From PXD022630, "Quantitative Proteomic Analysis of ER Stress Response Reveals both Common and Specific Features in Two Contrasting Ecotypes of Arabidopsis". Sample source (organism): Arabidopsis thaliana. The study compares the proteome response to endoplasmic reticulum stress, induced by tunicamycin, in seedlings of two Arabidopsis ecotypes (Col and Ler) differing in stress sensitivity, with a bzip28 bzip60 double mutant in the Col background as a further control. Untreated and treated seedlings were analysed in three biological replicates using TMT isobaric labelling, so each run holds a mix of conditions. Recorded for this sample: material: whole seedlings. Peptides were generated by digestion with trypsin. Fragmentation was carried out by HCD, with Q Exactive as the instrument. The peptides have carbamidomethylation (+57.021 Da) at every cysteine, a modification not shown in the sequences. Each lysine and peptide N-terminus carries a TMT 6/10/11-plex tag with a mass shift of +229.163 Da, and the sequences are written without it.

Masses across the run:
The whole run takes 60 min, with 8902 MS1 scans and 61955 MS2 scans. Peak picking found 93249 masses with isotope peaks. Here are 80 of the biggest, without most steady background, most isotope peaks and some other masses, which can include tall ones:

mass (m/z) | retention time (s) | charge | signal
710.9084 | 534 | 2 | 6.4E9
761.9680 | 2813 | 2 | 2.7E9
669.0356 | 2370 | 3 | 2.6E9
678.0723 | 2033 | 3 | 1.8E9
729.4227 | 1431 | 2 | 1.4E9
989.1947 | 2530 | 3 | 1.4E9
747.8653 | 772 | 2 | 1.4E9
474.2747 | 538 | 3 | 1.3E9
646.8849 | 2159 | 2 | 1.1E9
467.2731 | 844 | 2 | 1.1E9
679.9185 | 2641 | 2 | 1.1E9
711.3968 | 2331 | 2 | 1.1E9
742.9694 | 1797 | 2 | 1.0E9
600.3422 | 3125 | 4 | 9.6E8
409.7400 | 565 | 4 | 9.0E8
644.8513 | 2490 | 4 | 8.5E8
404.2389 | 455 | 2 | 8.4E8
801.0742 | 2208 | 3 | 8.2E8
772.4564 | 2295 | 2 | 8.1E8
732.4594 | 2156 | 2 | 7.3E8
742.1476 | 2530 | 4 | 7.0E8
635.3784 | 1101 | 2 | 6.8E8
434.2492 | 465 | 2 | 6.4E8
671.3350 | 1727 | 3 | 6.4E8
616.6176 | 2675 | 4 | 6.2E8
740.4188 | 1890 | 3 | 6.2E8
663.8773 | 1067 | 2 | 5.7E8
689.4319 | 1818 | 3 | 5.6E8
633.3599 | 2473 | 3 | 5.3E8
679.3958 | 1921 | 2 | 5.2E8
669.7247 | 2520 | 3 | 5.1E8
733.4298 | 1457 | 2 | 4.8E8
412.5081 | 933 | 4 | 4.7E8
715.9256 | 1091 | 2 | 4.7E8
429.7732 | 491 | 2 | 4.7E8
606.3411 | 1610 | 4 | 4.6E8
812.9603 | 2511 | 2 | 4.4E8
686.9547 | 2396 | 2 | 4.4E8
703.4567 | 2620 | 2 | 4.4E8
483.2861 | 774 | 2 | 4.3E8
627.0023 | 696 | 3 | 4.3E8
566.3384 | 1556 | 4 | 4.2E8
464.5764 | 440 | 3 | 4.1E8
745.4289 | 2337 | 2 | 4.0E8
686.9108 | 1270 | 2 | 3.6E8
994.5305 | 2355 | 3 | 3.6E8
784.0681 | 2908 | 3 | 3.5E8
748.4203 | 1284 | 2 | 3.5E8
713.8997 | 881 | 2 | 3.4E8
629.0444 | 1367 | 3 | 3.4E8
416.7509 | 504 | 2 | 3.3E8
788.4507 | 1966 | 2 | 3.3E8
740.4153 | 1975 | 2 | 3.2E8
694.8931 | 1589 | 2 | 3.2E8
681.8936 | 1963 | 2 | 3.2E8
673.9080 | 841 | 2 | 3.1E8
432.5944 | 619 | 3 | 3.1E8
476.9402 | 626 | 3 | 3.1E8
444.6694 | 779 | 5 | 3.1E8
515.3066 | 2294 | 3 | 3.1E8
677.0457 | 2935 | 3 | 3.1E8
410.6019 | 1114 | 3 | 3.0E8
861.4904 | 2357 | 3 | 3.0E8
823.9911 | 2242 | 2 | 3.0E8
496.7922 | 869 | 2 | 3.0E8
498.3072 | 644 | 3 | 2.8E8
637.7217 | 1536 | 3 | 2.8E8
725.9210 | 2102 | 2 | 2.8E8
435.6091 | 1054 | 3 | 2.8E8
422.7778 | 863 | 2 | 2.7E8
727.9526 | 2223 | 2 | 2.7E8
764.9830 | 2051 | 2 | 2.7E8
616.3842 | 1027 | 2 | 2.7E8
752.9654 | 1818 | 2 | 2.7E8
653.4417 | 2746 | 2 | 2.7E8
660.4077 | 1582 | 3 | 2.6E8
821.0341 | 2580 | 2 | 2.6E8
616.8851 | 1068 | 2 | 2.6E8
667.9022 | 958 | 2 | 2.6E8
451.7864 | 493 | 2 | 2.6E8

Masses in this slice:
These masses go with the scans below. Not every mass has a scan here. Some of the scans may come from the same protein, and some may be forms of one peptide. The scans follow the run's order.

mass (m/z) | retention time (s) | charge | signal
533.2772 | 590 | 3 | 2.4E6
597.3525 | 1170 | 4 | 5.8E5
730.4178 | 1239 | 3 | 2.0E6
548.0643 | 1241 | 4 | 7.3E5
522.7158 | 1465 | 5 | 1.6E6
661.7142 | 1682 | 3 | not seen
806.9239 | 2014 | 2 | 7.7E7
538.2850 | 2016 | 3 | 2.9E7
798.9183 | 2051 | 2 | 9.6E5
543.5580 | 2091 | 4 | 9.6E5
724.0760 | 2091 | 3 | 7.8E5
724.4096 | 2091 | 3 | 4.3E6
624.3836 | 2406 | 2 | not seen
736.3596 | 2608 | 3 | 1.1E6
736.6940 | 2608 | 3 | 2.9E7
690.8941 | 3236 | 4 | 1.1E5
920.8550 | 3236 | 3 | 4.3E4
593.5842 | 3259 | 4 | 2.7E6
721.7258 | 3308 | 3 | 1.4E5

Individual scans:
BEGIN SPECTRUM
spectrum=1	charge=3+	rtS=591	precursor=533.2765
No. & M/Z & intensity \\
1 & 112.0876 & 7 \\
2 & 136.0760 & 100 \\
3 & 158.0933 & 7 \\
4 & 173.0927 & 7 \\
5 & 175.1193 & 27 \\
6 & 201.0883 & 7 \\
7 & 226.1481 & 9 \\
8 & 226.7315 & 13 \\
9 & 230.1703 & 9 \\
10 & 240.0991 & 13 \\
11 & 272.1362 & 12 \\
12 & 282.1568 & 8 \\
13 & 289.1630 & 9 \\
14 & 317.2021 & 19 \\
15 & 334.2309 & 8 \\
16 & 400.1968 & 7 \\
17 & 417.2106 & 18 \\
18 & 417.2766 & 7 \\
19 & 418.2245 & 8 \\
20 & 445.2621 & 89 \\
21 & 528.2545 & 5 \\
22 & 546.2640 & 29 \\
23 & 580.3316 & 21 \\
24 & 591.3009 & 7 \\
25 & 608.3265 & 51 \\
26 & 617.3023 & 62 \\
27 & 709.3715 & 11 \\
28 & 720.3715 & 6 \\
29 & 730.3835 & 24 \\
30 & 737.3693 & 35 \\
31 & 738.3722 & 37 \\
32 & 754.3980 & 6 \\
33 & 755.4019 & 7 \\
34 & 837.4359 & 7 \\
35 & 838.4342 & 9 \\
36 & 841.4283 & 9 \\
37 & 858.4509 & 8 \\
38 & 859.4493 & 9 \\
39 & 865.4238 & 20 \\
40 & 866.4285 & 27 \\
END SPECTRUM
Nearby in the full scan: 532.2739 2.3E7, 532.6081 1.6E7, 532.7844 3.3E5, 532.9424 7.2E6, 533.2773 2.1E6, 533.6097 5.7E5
Candidates: unidentified

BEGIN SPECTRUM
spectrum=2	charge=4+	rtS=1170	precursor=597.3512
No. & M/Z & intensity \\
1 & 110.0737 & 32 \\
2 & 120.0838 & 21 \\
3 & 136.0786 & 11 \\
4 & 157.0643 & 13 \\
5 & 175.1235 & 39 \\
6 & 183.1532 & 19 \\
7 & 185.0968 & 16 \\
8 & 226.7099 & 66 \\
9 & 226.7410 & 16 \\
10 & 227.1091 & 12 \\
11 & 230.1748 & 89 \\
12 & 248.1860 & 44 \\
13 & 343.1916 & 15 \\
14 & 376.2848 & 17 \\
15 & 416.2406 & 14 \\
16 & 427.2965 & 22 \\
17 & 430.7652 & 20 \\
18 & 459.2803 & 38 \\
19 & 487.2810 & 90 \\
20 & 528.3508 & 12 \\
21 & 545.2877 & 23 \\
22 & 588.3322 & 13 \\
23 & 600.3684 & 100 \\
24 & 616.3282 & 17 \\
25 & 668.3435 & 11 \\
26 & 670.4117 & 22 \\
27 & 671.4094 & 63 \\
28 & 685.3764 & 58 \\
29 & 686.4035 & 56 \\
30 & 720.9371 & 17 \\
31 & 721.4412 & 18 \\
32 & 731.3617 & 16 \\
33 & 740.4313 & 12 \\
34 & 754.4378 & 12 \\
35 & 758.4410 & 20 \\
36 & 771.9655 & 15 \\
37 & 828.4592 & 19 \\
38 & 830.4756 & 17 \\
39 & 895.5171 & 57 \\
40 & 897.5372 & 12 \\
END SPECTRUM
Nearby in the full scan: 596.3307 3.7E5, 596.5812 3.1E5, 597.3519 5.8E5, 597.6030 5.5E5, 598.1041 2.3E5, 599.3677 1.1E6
Candidates:
- EGALASSTTSKPLPEVGQR, probability 0.99
Peak labels: 175.1235 y(1) | 227.1091 int PE | 230.1748 cleaved tag | 343.1916 y(6)++ | 416.2406 b(2) | 459.2803 y(4) | 487.2810 b(3) | 600.3684 b(4) | 668.3435 y(6)-NH3 | 670.4117 y(10)++ | 671.4094 b(5) | 685.3764 y(6) | 720.9371 y(11)++ | 721.4412 y(11)++ isotope | 740.4313 b(6)-H2O | 758.4410 b(6) | 895.5171 y(8)

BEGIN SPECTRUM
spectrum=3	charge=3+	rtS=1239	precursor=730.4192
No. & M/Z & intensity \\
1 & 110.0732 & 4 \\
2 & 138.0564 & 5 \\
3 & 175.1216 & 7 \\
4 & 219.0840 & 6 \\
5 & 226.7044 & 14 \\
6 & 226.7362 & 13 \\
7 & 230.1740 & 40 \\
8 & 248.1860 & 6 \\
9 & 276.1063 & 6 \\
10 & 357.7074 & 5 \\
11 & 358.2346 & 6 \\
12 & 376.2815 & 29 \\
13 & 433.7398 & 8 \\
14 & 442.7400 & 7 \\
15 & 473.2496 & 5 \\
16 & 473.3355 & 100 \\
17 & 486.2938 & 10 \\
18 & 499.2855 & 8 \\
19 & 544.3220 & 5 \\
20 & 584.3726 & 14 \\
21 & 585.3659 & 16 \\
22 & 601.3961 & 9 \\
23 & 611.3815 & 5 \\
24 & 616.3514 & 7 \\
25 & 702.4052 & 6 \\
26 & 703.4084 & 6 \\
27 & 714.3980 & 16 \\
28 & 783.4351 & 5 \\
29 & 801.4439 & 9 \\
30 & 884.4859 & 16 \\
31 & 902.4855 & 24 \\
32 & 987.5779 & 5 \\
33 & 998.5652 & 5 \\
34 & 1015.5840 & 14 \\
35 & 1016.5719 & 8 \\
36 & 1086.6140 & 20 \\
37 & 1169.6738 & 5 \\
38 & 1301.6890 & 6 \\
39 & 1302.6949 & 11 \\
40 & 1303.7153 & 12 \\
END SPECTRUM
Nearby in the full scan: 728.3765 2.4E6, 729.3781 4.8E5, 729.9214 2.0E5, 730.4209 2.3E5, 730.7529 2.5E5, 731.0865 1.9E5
Candidates:
- QQVESTLAM[Oxidation]QNLQPK, probability 0.99
Peak labels: 219.0840 int AM[Oxidation] | 230.1740 cleaved tag | 276.1063 int M[Oxidation]Q | 358.2346 b(1) | 376.2815 y(1) | 473.3355 y(2) | 486.2938 b(2) | 584.3726 y(3)-NH3 | 585.3659 b(3) | 601.3961 y(3) | 783.4351 b(5)-H2O | 801.4439 b(5) | 884.4859 b(6)-H2O | 902.4855 b(6) | 987.5779 a(7) | 1015.5840 b(7) | 1016.5719 b(7) isotope | 1086.6140 b(8)

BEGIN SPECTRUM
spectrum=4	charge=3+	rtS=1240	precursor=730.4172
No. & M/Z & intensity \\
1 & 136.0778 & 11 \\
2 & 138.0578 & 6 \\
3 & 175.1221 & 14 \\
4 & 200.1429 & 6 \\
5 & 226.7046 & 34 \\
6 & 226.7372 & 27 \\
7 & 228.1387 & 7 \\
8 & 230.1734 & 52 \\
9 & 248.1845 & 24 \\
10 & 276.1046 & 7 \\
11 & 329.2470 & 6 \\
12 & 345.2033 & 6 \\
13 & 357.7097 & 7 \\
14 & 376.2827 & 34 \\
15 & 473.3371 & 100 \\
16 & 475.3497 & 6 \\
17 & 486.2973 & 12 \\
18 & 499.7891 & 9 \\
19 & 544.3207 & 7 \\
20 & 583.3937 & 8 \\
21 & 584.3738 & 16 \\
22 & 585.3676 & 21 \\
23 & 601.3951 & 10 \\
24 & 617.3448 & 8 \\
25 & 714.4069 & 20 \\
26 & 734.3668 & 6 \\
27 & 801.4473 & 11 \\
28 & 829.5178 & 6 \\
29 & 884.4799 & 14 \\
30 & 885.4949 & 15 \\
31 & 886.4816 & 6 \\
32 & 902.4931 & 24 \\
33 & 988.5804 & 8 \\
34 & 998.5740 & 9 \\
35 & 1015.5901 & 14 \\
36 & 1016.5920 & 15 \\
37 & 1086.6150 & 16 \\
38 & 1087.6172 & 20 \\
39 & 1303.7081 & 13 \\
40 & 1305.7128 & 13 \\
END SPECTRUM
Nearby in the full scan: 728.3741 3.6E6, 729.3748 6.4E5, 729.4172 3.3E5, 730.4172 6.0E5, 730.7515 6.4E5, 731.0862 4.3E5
Same precursor as scan 3 and at about the same time. The peaks in common include that scan's b(3), b(5), b(6), b(7), b(8), y(1), y(2) and y(3).
Candidates:
- QQVESTLAM[Oxidation]QNLQPK, probability 0.99
Peak labels: 200.1429 int QV-CO | 228.1387 int QV | 230.1734 cleaved tag | 276.1046 int M[Oxidation]Q | 376.2827 y(1) | 473.3371 y(2) | 486.2973 b(2) | 583.3937 y(3)-H2O | 584.3738 y(3)-NH3 | 585.3676 b(3) | 601.3951 y(3) | 714.4069 b(4) | 801.4473 b(5) | 884.4799 b(6)-H2O | 885.4949 b(6)-H2O isotope | 902.4931 b(6) | 1015.5901 b(7) | 1016.5920 b(7) isotope | 1086.6150 b(8) | 1087.6172 b(8) isotope

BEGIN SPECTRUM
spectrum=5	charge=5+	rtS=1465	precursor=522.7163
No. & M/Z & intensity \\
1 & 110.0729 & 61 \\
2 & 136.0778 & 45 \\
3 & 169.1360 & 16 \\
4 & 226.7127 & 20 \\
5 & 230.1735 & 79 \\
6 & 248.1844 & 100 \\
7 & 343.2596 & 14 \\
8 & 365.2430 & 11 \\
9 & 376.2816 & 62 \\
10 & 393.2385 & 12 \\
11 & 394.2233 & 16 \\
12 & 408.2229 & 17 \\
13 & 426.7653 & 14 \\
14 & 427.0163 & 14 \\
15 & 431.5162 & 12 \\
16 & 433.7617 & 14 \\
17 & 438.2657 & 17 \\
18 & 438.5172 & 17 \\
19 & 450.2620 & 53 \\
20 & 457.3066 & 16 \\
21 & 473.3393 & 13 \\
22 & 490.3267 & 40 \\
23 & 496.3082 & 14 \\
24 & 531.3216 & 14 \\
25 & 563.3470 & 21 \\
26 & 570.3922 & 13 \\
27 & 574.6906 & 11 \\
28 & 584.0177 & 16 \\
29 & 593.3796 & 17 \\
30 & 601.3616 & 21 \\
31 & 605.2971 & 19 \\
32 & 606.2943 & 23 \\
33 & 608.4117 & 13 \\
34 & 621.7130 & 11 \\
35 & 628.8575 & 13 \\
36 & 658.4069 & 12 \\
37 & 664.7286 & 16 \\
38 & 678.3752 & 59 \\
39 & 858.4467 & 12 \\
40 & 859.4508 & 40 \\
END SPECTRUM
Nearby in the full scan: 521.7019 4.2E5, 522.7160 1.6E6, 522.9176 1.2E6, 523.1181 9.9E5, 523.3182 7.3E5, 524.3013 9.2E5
Candidates: no peptide assigned

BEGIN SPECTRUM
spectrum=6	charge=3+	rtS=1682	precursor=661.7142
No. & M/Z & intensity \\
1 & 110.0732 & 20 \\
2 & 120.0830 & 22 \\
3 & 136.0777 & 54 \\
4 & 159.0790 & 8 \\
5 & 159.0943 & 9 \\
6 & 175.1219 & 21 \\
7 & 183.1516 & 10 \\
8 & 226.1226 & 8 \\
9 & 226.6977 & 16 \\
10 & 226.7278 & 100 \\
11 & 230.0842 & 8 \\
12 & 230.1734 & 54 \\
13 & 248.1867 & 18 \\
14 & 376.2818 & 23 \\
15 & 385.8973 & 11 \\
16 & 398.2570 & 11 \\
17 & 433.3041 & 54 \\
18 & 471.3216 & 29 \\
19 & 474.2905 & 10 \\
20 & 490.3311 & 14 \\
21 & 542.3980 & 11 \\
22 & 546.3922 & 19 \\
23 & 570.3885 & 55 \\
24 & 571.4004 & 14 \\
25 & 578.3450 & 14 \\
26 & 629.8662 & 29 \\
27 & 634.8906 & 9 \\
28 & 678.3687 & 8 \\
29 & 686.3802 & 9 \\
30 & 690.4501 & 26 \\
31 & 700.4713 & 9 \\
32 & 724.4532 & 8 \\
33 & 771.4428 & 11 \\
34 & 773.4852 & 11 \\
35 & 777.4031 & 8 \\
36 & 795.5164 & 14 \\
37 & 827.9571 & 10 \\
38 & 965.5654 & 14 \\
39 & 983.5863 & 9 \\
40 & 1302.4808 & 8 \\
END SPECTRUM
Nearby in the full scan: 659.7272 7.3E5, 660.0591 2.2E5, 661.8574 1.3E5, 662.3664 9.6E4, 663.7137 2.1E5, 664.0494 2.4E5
Candidates:
- LQVPGATSYM[Oxidation]GSIGK, probability 0.99
Peak labels: 136.0777 Y immonium | 226.1226 int PGA | 230.1734 cleaved tag | 376.2818 y(1) | 433.3041 y(2) | 471.3216 b(2) | 542.3980 a(3) | 546.3922 y(3) | 570.3885 b(3) | 571.4004 b(3) isotope | 690.4501 y(5) | 724.4532 b(5) | 773.4852 y(6)-CH4SO | 795.5164 b(6) | 965.5654 b(8)-H2O | 983.5863 b(8)

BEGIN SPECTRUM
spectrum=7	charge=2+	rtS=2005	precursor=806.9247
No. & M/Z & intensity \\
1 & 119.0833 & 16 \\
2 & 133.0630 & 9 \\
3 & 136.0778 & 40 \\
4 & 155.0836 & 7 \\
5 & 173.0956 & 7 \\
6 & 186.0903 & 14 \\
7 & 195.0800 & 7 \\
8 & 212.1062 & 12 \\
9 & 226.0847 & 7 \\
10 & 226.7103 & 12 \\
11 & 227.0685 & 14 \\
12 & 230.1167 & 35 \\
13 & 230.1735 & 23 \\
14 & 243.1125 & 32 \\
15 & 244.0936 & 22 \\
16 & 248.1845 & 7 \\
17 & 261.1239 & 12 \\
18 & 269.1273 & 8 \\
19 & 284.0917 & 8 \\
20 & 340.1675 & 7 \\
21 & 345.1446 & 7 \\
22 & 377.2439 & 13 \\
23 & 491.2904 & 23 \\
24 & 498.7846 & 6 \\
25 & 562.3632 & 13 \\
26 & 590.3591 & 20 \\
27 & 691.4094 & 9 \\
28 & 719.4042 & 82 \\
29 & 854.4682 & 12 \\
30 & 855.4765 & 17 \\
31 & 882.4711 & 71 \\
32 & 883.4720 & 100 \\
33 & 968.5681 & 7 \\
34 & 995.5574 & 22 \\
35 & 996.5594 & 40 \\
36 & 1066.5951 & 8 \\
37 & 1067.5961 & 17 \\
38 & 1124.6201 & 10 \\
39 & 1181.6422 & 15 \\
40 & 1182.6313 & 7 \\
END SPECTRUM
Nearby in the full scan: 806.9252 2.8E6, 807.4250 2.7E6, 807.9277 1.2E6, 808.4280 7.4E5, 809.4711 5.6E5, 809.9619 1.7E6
Candidates:
- FNVEYIAGGATQN, probability 0.99
Peak labels: 133.0630 y(1) | 136.0778 Y immonium | 155.0836 int AT-H2O | 173.0956 int AT | 186.0903 int AGG | 212.1062 int TQ-H2O | 230.1167 int TQ | 230.1735 cleaved tag | 243.1125 y(2)-H2O | 244.0936 y(2)-NH3 | 261.1239 y(2) | 345.1446 y(3)-NH3 | 377.2439 b(1) | 491.2904 b(2) | 562.3632 a(3) | 590.3591 b(3) | 691.4094 a(4) | 719.4042 b(4) | 854.4682 a(5) | 882.4711 b(5) | 995.5574 b(6) | 1066.5951 b(7)

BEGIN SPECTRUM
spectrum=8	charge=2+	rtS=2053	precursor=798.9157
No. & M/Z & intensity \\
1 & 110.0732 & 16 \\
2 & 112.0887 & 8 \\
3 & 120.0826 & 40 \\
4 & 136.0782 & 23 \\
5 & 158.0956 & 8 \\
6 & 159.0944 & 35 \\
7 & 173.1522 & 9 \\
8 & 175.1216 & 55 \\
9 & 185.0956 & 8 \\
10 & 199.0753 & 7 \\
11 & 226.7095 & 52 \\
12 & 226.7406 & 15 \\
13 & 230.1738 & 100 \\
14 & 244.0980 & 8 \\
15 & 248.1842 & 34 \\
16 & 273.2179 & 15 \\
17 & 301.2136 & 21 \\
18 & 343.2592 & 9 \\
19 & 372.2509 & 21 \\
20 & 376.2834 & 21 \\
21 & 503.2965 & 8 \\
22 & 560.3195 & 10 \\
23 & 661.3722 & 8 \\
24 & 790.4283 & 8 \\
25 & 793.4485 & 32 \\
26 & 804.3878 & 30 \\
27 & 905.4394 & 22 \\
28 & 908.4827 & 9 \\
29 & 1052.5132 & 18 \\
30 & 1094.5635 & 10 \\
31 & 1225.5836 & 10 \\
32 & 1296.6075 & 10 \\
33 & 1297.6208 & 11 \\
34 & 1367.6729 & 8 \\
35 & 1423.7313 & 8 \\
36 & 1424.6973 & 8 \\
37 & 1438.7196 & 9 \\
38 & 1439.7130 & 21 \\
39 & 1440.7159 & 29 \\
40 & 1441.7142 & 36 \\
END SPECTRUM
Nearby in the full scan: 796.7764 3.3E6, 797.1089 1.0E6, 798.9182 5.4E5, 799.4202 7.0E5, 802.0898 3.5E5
Candidates:
- AAMGEDTFWAIR, probability 0.99
Peak labels: 112.0887 R-NH3 immonium | 120.0826 F immonium | 158.0956 y(1)-NH3 | 159.0944 W immonium | 175.1216 y(1) | 230.1738 cleaved tag | 273.2179 a(1) | 301.2136 b(1) | 372.2509 b(2) | 503.2965 b(3) | 560.3195 b(4) | 793.4485 y(6) | 804.3878 b(6) | 905.4394 b(7) | 908.4827 y(7) | 1052.5132 b(8) | 1094.5635 y(9) | 1225.5836 y(10) | 1296.6075 y(11) | 1297.6208 y(11) isotope

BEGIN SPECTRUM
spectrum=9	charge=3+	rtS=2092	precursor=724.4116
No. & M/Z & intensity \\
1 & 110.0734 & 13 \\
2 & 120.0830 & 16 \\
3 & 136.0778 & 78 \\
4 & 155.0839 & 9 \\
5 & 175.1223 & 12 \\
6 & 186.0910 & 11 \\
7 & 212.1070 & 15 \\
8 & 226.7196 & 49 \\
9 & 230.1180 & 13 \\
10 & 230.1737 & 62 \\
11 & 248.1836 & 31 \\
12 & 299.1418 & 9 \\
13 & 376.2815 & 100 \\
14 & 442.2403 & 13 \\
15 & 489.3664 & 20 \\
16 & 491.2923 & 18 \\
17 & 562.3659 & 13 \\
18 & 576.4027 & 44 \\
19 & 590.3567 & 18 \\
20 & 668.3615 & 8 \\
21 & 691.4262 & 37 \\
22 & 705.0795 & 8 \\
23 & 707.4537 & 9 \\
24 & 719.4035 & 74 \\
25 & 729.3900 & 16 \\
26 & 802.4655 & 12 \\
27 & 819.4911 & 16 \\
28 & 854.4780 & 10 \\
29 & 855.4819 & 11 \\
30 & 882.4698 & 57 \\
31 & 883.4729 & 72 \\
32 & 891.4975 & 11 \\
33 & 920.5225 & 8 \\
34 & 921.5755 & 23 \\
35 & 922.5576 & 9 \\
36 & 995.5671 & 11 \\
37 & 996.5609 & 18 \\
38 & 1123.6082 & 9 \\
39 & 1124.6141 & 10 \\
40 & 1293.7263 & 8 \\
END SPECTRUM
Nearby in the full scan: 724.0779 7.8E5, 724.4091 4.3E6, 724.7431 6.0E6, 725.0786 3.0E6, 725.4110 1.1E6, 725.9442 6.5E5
Against scan 7, the neutral mass is about 558.38 Da heavier. Shared peaks include scan 7's b(2), b(3), b(4), b(5) and b(6). Moved by the same mass: that scan's y(1) to 691.4262 (y(4) here), y(2) to 819.4911 (y(5) here).
Candidates:
- FNVEYIAGGATQN[Deamidated]SIK, probability 0.99
Peak labels: 120.0830 F immonium | 136.0778 Y immonium | 186.0910 int AGG | 212.1070 int TQ-H2O | 230.1180 int TQ | 230.1737 cleaved tag | 376.2815 y(1) | 489.3664 y(2) | 491.2923 b(2) | 562.3659 a(3) | 576.4027 y(3) | 590.3567 b(3) | 691.4262 y(4) | 719.4035 b(4) | 802.4655 y(5)-NH3 | 819.4911 y(5) | 854.4780 a(5) | 882.4698 b(5) | 920.5225 y(6) | 995.5671 b(6) | 1123.6082 b(8) | 1124.6141 b(8) isotope

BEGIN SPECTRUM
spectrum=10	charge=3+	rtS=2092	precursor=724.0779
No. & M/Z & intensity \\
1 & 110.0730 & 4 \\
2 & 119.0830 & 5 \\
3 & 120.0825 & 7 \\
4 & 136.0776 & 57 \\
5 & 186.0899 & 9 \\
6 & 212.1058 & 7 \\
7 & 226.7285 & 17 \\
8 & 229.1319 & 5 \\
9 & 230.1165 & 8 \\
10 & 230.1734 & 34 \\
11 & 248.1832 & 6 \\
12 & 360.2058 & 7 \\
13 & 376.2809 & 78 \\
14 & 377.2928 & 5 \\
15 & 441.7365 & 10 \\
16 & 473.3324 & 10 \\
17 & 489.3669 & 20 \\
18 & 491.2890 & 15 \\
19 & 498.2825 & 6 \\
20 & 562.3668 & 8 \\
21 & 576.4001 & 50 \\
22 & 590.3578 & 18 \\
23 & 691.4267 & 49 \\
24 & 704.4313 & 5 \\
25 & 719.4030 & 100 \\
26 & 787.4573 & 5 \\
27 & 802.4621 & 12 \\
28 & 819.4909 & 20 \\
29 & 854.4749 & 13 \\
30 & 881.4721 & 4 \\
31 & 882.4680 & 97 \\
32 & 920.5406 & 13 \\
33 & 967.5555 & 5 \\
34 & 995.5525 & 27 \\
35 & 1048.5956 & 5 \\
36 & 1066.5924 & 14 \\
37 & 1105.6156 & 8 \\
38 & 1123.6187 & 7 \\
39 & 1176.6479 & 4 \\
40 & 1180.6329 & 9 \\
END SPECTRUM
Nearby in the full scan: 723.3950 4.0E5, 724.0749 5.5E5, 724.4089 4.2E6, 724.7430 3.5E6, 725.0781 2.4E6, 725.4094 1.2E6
Relative to scan 9, the neutral mass is about 1.00 Da lighter. Recurring here: that scan's b(3), b(4), b(5), b(6), b(8), y(1), y(2) and y(3).
Candidates:
- FNVEYIAGGATQNSIK, probability 0.99
Peak labels: 120.0825 F immonium | 136.0776 Y immonium | 186.0899 int AGG | 212.1058 int TQ-H2O | 230.1165 int TQ | 230.1734 cleaved tag | 376.2809 y(1) | 489.3669 y(2) | 491.2890 b(2) | 562.3668 a(3) | 576.4001 y(3) | 590.3578 b(3) | 719.4030 b(4) | 854.4749 a(5) | 882.4680 b(5) | 967.5555 a(6) | 995.5525 b(6) | 1066.5924 b(7) | 1123.6187 b(8) | 1180.6329 b(9)

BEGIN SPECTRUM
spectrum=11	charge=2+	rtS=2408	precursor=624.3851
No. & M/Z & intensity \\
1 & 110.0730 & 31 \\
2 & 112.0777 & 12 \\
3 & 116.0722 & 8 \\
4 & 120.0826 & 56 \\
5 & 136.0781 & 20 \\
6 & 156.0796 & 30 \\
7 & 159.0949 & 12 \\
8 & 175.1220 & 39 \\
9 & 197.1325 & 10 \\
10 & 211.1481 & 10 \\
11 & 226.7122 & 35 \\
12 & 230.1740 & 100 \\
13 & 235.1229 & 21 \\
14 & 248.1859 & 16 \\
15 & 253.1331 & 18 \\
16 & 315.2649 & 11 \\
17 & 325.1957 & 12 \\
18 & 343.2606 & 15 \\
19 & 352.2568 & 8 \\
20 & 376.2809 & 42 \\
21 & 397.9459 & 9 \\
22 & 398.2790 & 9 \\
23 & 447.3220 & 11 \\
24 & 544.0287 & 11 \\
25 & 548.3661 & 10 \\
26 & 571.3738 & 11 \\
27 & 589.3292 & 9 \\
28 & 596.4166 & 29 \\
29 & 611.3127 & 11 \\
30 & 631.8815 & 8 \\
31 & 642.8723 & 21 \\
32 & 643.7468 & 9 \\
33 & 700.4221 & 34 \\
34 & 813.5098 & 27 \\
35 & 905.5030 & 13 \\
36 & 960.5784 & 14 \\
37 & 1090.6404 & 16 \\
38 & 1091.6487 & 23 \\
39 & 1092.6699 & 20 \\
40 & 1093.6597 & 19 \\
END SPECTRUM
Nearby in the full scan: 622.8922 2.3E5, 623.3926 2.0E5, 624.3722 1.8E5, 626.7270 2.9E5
Candidates:
- LVEELFIR, probability 0.95
Peak labels: 120.0826 F immonium | 175.1220 y(1) | 230.1740 cleaved tag | 315.2649 a(1) | 343.2606 b(1) | 548.3661 y(4) | 571.3738 b(3) | 700.4221 b(4) | 813.5098 b(5) | 960.5784 b(6)

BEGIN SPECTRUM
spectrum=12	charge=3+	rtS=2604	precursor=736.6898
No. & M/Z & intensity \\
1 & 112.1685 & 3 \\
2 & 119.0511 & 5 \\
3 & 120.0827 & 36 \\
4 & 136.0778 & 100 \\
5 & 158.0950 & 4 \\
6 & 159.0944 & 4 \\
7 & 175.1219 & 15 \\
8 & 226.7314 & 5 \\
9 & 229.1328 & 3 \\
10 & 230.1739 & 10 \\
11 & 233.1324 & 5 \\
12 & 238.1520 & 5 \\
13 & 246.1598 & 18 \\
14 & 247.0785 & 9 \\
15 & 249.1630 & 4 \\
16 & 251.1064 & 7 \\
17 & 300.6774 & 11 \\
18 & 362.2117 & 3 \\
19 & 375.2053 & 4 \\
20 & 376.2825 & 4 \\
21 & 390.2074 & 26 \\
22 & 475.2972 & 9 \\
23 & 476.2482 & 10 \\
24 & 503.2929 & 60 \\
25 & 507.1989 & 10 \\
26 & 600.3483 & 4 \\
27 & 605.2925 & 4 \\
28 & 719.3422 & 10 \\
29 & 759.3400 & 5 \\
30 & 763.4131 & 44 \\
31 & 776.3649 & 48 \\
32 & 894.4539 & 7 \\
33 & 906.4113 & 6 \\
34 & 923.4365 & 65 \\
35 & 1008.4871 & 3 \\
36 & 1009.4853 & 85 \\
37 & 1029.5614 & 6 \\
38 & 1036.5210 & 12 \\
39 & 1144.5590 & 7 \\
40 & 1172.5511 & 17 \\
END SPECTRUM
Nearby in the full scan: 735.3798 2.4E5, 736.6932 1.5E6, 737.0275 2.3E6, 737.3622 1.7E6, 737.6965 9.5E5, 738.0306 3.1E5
Candidates:
- CLPYMDYIFGNETEAR, probability 0.99
Peak labels: 120.0827 F immonium | 136.0778 Y immonium | 158.0950 y(1)-NH3 | 175.1219 y(1) | 229.1328 y(2)-NH3 | 230.1739 cleaved tag | 246.1598 y(2) | 247.0785 int MD | 362.2117 a(1) | 375.2053 y(3) | 390.2074 b(1) | 475.2972 a(2) | 503.2929 b(2) | 507.1989 int PYMD | 600.3483 b(3) | 605.2925 y(5) | 719.3422 y(6) | 759.3400 y(7)-NH3 | 763.4131 b(4) | 776.3649 y(7) | 894.4539 b(5) | 906.4113 y(8)-NH3 | 923.4365 y(8) | 1009.4853 b(6) | 1036.5210 y(9) | 1144.5590 a(7) | 1172.5511 b(7)

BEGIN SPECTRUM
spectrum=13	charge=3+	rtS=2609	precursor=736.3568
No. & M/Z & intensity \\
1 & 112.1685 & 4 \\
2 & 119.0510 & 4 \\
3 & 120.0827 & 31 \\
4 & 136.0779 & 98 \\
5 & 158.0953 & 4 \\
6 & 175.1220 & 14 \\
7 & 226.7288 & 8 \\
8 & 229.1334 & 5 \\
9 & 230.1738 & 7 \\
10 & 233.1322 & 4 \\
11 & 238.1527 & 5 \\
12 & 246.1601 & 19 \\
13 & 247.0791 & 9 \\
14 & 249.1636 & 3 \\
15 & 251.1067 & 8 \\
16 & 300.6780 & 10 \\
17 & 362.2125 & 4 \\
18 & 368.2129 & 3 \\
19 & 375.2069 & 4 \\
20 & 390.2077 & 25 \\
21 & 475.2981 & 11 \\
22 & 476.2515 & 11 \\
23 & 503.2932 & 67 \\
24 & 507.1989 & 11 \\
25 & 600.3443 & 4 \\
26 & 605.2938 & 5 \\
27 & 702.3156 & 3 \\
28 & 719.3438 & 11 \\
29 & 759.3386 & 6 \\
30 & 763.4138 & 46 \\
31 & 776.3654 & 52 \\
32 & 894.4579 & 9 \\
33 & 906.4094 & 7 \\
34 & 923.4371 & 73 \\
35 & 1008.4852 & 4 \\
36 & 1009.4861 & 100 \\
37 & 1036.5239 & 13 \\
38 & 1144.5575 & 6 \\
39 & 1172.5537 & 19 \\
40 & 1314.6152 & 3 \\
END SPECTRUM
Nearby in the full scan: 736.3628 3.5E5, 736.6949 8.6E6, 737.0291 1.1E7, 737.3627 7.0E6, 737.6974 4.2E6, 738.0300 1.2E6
Candidates: not identified

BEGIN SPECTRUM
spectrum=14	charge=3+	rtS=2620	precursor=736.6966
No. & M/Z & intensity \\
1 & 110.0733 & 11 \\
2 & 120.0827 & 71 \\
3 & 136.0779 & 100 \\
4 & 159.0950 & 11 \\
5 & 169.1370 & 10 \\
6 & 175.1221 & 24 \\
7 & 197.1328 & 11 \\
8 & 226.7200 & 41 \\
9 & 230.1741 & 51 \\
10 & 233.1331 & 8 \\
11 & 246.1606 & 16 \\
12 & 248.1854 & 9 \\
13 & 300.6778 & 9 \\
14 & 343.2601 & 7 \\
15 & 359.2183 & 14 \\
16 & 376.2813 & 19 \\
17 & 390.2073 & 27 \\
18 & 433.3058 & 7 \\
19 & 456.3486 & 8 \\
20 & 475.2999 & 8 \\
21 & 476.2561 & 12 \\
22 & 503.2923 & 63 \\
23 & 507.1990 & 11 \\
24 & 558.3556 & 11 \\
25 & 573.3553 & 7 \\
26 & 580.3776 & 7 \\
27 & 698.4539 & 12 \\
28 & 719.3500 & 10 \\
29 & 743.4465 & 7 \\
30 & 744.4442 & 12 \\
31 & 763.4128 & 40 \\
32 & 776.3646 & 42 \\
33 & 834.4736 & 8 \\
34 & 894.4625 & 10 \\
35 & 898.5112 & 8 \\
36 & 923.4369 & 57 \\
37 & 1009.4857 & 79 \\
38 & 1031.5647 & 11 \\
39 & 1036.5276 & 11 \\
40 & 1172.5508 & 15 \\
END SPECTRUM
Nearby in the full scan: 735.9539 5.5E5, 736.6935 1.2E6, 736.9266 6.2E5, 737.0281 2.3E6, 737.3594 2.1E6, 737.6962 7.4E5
Same precursor as scan 12 and at about the same time. The peaks in common include that scan's b(6), b(7), y(1), y(2), y(6), y(7), y(8) and y(9).
Candidates:
- CLPYMDYIFGNETEAR, probability 0.99
Peak labels: 120.0827 F immonium | 136.0779 Y immonium | 175.1221 y(1) | 230.1741 cleaved tag | 246.1606 y(2) | 390.2073 b(1) | 475.2999 a(2) | 476.2561 y(4) | 503.2923 b(2) | 507.1990 int PYMD | 719.3500 y(6) | 763.4128 b(4) | 776.3646 y(7) | 894.4625 b(5) | 923.4369 y(8) | 1009.4857 b(6) | 1036.5276 y(9) | 1172.5508 b(7)

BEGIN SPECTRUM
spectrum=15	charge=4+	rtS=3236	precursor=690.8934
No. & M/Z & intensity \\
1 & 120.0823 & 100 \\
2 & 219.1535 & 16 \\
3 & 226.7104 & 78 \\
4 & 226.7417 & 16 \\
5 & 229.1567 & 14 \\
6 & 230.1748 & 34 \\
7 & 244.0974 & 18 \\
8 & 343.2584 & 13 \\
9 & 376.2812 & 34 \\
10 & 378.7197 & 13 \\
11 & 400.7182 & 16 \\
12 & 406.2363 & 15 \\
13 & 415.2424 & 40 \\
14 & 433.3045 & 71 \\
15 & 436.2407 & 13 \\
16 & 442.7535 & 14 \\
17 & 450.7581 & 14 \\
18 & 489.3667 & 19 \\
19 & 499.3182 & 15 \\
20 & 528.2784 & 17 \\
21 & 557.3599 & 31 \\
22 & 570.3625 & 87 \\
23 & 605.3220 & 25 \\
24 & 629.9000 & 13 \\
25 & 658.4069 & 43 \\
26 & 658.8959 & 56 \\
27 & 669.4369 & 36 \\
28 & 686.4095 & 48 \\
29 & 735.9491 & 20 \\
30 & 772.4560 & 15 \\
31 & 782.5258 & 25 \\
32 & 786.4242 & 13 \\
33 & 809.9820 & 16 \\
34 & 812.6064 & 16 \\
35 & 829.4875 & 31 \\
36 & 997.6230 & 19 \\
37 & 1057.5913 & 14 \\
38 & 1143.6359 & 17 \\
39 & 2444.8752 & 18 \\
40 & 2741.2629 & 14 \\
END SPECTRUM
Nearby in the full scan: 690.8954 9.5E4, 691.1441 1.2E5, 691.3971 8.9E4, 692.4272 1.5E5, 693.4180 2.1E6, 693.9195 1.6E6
Candidates:
- LVDTNGAGDAFVGGFLSQLVHGK, probability 0.99
Peak labels: 120.0823 F immonium | 230.1748 cleaved tag | 244.0974 int AGD | 343.2584 b(1) | 376.2812 y(1) | 433.3045 y(2) | 499.3182 y(7)++ | 557.3599 b(3) | 570.3625 y(3) | 658.4069 b(4) | 669.4369 y(4) | 686.4095 y(11)++ | 735.9491 y(12)++ | 772.4560 b(5) | 782.5258 y(5) | 829.4875 b(6) | 997.6230 y(7)

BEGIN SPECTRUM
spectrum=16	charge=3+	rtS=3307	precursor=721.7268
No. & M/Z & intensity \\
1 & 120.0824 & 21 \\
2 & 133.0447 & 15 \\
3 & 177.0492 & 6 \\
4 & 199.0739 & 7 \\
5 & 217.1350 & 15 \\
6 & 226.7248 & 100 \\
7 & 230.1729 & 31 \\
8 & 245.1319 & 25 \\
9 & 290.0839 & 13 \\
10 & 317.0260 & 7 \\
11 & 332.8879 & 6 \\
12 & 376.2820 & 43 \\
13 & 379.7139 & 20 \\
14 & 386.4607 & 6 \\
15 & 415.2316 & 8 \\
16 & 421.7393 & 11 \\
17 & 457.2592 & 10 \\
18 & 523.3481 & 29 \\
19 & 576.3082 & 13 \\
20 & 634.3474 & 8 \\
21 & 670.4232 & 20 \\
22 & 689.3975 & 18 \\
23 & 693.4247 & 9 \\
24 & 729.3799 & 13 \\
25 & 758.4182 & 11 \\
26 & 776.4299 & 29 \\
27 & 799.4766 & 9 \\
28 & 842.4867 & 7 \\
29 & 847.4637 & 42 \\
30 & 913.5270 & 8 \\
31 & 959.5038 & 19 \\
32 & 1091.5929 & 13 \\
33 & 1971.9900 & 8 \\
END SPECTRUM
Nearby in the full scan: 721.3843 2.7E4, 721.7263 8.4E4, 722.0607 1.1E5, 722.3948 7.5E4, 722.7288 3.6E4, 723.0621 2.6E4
Candidates:
- TMNLSAPFICEFFK, probability 0.99
Peak labels: 120.0824 F immonium | 133.0447 C(cam) immonium | 217.1350 int PF-CO | 230.1729 cleaved tag | 245.1319 int PF | 290.0839 int CE | 376.2820 y(1) | 523.3481 y(2) | 576.3082 b(3) | 670.4232 y(3) | 689.3975 b(4) | 729.3799 y(10)-NH3++ | 758.4182 b(5)-H2O | 776.4299 b(5) | 799.4766 y(4) | 847.4637 b(6) | 959.5038 y(5) | 1091.5929 b(8)

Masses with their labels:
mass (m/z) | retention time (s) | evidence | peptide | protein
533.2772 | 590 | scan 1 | unlabelled | -
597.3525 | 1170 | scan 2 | EGALASSTTSKPLPEVGQR | ALB3
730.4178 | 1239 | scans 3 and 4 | QQVESTLAM[Oxidation]QNLQPK | ALB3
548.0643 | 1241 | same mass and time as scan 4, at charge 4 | QQVESTLAM[Oxidation]QNLQPK | ALB3
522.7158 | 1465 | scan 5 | unlabelled | -
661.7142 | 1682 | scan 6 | LQVPGATSYM[Oxidation]GSIGK | ADK1
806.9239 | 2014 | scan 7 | FNVEYIAGGATQN | ADK1 (or a close relative)
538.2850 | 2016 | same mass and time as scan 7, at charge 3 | FNVEYIAGGATQN | ADK1 (or a close relative)
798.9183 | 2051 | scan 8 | AAMGEDTFWAIR | At5g44400
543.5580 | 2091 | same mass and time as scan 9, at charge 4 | FNVEYIAGGATQN[Deamidated]SIK | ADK1 (or a close relative)
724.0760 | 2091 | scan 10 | FNVEYIAGGATQNSIK | ADK1 (or a close relative)
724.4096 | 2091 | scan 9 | FNVEYIAGGATQN[Deamidated]SIK | ADK1 (or a close relative)
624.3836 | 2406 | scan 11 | LVEELFIR | At5g44400
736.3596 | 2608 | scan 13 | unlabelled | -
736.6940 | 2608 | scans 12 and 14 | CLPYMDYIFGNETEAR | ADK1
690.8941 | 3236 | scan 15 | LVDTNGAGDAFVGGFLSQLVHGK | ADK1
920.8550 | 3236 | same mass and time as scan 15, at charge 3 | LVDTNGAGDAFVGGFLSQLVHGK | ADK1
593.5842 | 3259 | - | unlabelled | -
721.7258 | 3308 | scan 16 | TMNLSAPFICEFFK | ADK1 (or a close relative)

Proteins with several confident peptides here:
- Scans 2, 3 and 4: 2 peptides of Inner membrane protein ALBINO3, chloroplastic (ALB3, Q8LBP4). These scans cover residues 161-175 and 433-451 of its 462 residues.
- Scans 6, 7, 9, 10, 12, 14, 15 and 16: 6 peptides of Adenosine kinase 1 (ADK1, Q9SF85). These scans cover residues 57-72, 78-92, 193-206, 212-227 and 291-313 of its 344 residues. 3 of the peptides could also come from a close relative.
- Scans 8 and 11: 2 peptides of Berberine bridge enzyme-like 26 (At5g44400, Q9FKU8). These scans cover residues 225-236 and 288-295 of its 537 residues.